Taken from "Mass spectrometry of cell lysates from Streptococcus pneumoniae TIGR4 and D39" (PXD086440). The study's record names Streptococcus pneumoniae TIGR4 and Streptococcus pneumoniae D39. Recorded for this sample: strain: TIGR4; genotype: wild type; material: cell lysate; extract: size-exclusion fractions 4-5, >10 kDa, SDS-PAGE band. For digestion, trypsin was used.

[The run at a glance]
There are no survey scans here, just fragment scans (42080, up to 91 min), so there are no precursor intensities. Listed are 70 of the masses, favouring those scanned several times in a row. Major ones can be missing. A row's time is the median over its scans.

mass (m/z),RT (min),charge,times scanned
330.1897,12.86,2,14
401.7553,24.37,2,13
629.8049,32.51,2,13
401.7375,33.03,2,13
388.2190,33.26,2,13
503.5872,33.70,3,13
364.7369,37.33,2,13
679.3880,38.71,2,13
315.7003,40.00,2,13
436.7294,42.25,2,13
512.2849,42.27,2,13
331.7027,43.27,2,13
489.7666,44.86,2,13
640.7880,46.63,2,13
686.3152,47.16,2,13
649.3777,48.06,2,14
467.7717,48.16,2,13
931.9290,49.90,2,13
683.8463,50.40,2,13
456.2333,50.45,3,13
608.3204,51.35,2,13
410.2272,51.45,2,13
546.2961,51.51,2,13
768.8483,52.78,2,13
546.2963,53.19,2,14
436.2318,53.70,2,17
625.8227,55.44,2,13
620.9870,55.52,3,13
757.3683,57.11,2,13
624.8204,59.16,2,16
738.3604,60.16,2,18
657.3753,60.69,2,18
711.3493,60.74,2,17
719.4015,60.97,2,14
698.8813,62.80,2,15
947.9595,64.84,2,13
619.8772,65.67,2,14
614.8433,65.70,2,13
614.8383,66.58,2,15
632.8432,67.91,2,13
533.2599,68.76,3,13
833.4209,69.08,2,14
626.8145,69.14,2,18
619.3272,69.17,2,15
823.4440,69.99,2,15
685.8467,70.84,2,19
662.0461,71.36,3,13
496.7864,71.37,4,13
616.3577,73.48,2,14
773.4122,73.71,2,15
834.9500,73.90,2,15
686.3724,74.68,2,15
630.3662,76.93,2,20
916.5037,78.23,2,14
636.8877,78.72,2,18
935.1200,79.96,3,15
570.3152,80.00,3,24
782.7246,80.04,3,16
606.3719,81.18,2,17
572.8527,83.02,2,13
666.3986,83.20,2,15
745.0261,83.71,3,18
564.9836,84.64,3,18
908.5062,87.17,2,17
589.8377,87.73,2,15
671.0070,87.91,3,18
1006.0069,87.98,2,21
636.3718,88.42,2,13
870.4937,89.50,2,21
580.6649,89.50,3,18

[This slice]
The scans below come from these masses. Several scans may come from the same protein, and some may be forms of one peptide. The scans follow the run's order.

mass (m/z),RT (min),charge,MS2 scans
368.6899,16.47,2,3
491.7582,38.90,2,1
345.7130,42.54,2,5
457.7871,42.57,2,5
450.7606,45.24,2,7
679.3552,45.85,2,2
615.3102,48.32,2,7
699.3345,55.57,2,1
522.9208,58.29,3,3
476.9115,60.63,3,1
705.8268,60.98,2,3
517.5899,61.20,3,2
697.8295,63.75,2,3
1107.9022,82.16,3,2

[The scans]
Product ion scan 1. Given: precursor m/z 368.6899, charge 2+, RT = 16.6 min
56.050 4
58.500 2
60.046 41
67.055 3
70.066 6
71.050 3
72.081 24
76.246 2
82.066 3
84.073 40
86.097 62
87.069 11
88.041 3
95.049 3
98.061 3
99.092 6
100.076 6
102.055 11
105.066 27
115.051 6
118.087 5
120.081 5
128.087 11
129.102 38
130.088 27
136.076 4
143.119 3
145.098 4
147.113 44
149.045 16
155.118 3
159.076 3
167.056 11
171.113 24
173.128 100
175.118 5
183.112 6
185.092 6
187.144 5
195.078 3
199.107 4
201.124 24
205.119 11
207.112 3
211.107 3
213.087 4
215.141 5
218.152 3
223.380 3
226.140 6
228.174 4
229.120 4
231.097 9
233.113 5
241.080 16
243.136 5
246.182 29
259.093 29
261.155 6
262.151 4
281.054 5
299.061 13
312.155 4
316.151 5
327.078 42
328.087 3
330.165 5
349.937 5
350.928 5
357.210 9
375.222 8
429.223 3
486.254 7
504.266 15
Annotated peaks: no assignments
Putative IDs: no peptide assigned

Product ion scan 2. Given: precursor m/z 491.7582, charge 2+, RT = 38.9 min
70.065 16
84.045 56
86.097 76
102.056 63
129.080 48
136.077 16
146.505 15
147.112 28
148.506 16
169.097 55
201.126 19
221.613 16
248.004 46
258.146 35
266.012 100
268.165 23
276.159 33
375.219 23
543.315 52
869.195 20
Annotated peaks: no assignments
Putative IDs: unknown

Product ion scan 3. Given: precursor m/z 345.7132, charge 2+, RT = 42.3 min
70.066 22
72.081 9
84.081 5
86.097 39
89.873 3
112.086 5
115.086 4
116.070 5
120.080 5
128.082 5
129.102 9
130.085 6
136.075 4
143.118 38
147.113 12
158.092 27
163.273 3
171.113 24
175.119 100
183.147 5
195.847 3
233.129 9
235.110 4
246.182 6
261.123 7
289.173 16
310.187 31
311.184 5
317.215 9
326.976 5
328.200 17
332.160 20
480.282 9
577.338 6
Annotated peaks: no assignments
Putative IDs: no reliable match

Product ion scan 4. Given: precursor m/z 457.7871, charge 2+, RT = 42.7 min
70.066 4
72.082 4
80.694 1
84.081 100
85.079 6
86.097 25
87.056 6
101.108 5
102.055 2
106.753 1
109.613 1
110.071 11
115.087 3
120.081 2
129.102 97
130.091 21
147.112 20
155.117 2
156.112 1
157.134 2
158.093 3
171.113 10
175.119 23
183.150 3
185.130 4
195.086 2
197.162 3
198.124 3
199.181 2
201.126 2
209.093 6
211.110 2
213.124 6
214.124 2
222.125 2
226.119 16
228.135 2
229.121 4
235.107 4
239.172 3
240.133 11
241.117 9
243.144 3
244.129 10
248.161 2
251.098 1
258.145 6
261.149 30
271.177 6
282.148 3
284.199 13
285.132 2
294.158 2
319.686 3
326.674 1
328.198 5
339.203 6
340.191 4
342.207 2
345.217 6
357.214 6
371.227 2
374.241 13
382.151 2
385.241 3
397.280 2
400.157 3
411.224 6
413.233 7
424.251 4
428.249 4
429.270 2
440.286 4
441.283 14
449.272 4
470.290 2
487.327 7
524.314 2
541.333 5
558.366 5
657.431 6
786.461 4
Annotated peaks: 147.11 (y1 +K); 374.24 (y3 +LN); 487.33 (y4 +L); 558.37 (y5 +A); 657.43 (y6 +V); 786.46 (y7 +E); 258.15 (b2 +KE); 357.21 (b3 +V); 428.25 (b4 +A); 541.33 (b5 +L); 129.10 (y1-H2O); 243.14 (y2-H2O); 244.13 (y2-NH3); 470.29 (y4-NH3); 240.13 (b2-H2O); 241.12 (b2-NH3); 339.20 (b3-H2O); 340.19 (b3-NH3); 411.22 (b4-NH3); 524.31 (b5-NH3); 101.11 (a1); 449.27 (precursor-NH3++); 284.20 (int VAL); 397.28 (int VALL); 72.08 (imm(V)); 84.08 (imm(K-NH3)); 86.10 (imm(L/I)); 87.06 (imm(N)); 102.06 (imm(E))
Putative IDs:
#1 KEVALLNK, 0.99

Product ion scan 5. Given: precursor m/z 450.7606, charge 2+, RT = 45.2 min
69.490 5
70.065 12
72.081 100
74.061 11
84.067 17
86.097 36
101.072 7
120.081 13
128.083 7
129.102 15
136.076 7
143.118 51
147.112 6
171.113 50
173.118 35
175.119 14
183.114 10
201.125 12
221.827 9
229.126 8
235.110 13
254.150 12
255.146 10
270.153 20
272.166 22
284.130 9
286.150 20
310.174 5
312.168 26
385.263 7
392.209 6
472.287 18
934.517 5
Annotated peaks: no assignments
Putative IDs: no confident match

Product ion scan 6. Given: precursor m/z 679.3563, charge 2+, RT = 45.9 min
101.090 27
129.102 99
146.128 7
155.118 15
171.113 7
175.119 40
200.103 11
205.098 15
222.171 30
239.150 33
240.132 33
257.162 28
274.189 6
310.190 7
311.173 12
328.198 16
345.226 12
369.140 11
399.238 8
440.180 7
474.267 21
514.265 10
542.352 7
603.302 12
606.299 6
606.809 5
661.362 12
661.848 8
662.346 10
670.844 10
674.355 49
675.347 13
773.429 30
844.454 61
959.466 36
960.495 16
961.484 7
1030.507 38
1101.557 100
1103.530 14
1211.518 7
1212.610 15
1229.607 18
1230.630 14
Annotated peaks: 175.12 (y1 +R); 274.19 (y2 +V); 345.23 (y3 +A); 474.27 (y4 +E); 603.30 (y5 +E); 674.36 (y6 +A); 773.43 (y7 +V); 844.45 (y8 +A); 959.47 (y9 +D); 1030.51 (y10 +A); 1101.56 (y11 +A); 1229.61 (y12 +Q); 257.16 (b2 +KQ); 328.20 (b3 +A); 399.24 (b4 +A); 514.27 (b5 +D); 606.30 (y12-H2O++); 239.15 (b2-H2O); 240.13 (b2-NH3); 310.19 (b3-H2O); 311.17 (b3-NH3); 670.84 (precursor-NH3++); 171.11 (int AV); 200.10 (int QA)
Putative IDs:
#1 KQAADAVAEEAVR, 0.99

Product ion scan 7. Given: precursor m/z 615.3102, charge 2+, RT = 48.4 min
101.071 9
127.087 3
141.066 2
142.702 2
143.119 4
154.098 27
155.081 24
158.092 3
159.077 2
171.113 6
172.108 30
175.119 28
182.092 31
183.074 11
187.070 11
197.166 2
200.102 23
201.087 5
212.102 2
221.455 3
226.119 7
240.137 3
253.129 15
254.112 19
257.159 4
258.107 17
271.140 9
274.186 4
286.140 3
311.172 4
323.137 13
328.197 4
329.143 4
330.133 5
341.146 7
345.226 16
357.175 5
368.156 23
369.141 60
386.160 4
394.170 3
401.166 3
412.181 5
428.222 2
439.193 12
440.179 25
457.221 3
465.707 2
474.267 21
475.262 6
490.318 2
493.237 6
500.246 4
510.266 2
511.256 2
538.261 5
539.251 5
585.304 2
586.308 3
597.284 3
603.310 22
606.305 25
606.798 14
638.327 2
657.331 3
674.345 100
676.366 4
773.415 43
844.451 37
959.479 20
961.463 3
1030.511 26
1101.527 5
Against scan 6, this peptide measures about 128.09 Da lighter. The peaks in common include that scan's y3, y4, y5, y6, y7, y8, y9 and y10. Shifted by that mass: scan 6's b3 to 200.10 (b2 here), b4 to 271.14 (b3 here).
Annotated peaks: 175.12 (y1 +R); 274.19 (y2 +V); 345.23 (y3 +A); 474.27 (y4 +E); 603.31 (y5 +E); 674.35 (y6 +A); 773.42 (y7 +V); 844.45 (y8 +A); 959.48 (y9 +D); 1030.51 (y10 +A); 200.10 (b2 +QA); 271.14 (b3 +A); 386.16 (b4 +D); 158.09 (y1-NH3); 257.16 (y2-NH3); 328.20 (y3-NH3); 585.30 (y5-H2O); 182.09 (b2-H2O); 183.07 (b2-NH3); 253.13 (b3-H2O); 254.11 (b3-NH3); 368.16 (b4-H2O); 369.14 (b4-NH3); 439.19 (b5-H2O); 440.18 (b5-NH3); 538.26 (b6-H2O); 539.25 (b6-NH3); 101.07 (a1); 172.11 (a2); 606.31 (precursor-H2O++); 606.80 (precursor-NH3++); 143.12 (int AV-CO); 159.08 (int AD-CO); 171.11 (int AV); 187.07 (int AD); 201.09 (int AE); 258.11 (int AAD); 286.14 (int DAV); 329.14 (int AADA); 357.18 (int ADAV); 401.17 (int AEEA)
Putative IDs:
#1 QAADAVAEEAVR, 0.99

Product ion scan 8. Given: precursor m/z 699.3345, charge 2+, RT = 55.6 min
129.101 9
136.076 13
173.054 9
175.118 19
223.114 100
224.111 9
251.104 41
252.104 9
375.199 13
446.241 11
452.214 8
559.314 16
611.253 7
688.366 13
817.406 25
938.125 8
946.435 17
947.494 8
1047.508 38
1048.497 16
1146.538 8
Annotated peaks: no assignments
Putative IDs: no peptide assigned

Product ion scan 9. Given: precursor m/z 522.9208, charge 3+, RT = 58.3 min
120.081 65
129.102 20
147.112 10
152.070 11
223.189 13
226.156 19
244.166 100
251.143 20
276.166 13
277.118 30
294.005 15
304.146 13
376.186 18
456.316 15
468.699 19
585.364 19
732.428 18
Annotated peaks: 147.11 (y1 +K); 244.17 (y2 +P); 456.32 (y4 +VL); 585.36 (y5 +E); 732.43 (y6 +F); 304.15 (b2 +RM(+15.99)); 129.10 (y1-H2O); 226.16 (y2-H2O); 277.12 (int FE); 376.19 (int FEV); 120.08 (imm(F))
Putative IDs:
#1 RM(+15.99)EEDGTFEVLPK, 0.99

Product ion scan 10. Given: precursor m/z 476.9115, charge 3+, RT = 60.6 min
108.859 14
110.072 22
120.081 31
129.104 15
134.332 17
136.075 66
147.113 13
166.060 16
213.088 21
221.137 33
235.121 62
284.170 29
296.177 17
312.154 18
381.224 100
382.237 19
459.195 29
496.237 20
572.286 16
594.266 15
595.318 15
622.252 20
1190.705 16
Annotated peaks: 147.11 (y1 +K); 284.17 (y2 +H); 381.22 (y3 +P); 595.32 (y5 +VD); 129.10 (y1-H2O); 213.09 (int PD); 235.12 (int PH); 312.15 (int PDV); 622.25 (int PDVM(+15.99)Y); 110.07 (imm(H)); 136.08 (imm(Y))
Putative IDs:
#1 IPDVM(+15.99)YVVDPHK, 0.90

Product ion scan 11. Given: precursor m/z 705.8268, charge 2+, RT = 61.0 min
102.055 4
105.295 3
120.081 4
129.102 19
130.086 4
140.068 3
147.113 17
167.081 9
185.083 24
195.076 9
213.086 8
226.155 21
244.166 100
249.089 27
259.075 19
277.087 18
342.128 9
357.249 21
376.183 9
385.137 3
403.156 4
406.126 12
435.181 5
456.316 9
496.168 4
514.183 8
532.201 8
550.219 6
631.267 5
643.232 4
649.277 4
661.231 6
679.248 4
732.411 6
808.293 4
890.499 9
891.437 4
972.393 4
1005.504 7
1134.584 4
Relative to scan 9, the neutral mass is about 156.10 Da lighter. The peaks in common include that scan's y1, y2 and y4.
Annotated peaks: 147.11 (y1 +K); 244.17 (y2 +P); 357.25 (y3 +L); 456.32 (y4 +V); 890.50 (y8); 1134.58 (y10 +ED); 277.09 (b2 +M(+15.99)E); 406.13 (b3 +E); 129.10 (y1-H2O); 130.09 (y1-NH3); 226.16 (y2-H2O); 213.09 (b2-CH4SO); 259.08 (b2-H2O); 342.13 (b3-CH4SO); 808.29 (b7-H2O); 249.09 (a2); 102.06 (imm(E)); 120.08 (imm(F))
Putative IDs:
#1 M(+15.99)EEDGTFEVLPK, 0.99

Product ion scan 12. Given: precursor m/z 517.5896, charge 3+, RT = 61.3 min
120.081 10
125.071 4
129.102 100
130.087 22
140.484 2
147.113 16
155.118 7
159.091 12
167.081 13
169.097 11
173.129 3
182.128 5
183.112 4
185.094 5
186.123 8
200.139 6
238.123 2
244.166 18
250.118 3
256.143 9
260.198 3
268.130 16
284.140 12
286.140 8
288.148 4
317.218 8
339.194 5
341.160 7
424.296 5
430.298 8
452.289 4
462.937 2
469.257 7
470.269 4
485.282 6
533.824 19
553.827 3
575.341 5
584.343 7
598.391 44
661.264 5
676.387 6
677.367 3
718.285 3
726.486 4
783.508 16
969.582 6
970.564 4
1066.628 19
Against scan 9, the neutral mass is about 15.99 Da lighter. Recurring here: scan 9's y1 and y2. Shifted by that mass: that scan's b2 to 288.15.
Annotated peaks: 147.11 (y1 +K); 244.17 (y2 +P); 288.15 (b2 +RM); 661.26 (b5 +EED); 718.29 (b6 +G); 129.10 (y1-H2O); 130.09 (y1-NH3); 120.08 (imm(F))
Putative IDs:
#1 RMEEDGTFEVLPK, 0.90
Looks chimeric with: KAPSTPWGKPALGLK (3+), giving 200.14 (b2); 260.20 (y2); 317.22 (y3); 598.39 (y6); 726.49 (y7); 783.51 (y8)

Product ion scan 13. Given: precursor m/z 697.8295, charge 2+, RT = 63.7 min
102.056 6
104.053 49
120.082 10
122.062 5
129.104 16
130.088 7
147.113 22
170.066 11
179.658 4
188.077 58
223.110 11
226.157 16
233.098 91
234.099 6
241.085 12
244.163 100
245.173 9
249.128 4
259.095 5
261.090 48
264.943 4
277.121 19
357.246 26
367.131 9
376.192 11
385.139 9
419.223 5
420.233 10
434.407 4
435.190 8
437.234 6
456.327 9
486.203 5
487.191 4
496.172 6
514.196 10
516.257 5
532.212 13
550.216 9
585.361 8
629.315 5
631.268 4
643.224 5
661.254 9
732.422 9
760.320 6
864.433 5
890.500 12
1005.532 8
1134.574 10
Compared with scan 11, this peptide measures about 15.99 Da lighter. Recurring here: scan 11's y1, y2, y3, y4, y8 and y10. Moved by the same mass: that scan's b2 to 261.09.
Annotated peaks: 147.11 (y1 +K); 244.16 (y2 +P); 357.25 (y3 +L); 456.33 (y4 +V); 585.36 (y5 +E); 732.42 (y6 +F); 890.50 (y8 +GT); 1005.53 (y9 +D); 1134.57 (y10 +E); 261.09 (b2 +ME); 129.10 (y1-H2O); 130.09 (y1-NH3); 226.16 (y2-H2O); 437.23 (y8-NH3++); 233.10 (a2); 277.12 (int FE); 435.19 (int GTFE); 102.06 (imm(E)); 104.05 (imm(M)); 120.08 (imm(F))
Putative IDs:
#1 MEEDGTFEVLPK, 0.99

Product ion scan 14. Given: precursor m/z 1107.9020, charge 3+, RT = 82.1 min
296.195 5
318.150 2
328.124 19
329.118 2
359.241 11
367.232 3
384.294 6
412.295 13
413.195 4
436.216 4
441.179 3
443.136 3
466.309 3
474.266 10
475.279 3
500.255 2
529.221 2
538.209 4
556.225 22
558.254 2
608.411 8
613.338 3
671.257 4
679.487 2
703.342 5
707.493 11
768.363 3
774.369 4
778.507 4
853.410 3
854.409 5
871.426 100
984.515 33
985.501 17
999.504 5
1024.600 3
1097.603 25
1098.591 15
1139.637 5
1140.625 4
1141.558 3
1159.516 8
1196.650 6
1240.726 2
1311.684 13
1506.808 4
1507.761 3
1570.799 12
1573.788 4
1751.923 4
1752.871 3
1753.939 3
Annotated peaks: 359.24 (y3 +AIR); 474.27 (y4 +D); 703.34 (y6 +ND); 774.37 (y7 +A); 871.43 (y8 +P); 436.22 (y8++); 984.52 (y9 +I); 1097.60 (y10 +I); 1196.65 (y11 +V); 1311.68 (y12 +D); 412.30 (b4); 608.41 (b6 +PV); 707.49 (b7 +V); 778.51 (b8 +A); 1139.64 (b11 +M(+15.99)VD); 1570.80 (b15); 853.41 (y8-H2O); 854.41 (y8-NH3); 296.20 (b6-NH3++); 1506.81 (b15-CH4SO); 384.29 (a4); 679.49 (a7); 318.15 (int VAM(+15.99)); 367.23 (int GIPV); 556.23 (int PDDID); 613.34 (int PVVAM(+15.99)V)
Putative IDs:
#1 KLGIPVVAM(+15.99)VDTNTDPDDIDVIIPANDDAIR, 0.99

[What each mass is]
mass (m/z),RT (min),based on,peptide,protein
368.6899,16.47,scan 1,unassigned,-
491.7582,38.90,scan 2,unassigned,-
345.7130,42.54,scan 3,unassigned,-
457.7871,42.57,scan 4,KEVALLNK,rpsB
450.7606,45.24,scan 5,unassigned,-
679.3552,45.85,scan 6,KQAADAVAEEAVR,rpsB
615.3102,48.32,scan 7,QAADAVAEEAVR,rpsB
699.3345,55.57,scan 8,unassigned,-
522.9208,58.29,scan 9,RM(+15.99)EEDGTFEVLPK,rpsB
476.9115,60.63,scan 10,IPDVM(+15.99)YVVDPHK,rpsB
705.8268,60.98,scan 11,M(+15.99)EEDGTFEVLPK,rpsB
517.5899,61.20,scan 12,RMEEDGTFEVLPK,rpsB
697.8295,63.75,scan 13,MEEDGTFEVLPK,rpsB
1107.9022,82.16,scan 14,KLGIPVVAM(+15.99)VDTNTDPDDIDVIIPANDDAIR,rpsB

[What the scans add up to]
- Scans 4, 6, 7, 9, 10, 11, 12, 13 and 14: 7 peptides of Small ribosomal subunit protein uS2 (rpsB, Q04HW3). These scans cover residues 74-86, 119-139, 157-168 and 178-208 of its 259 residues.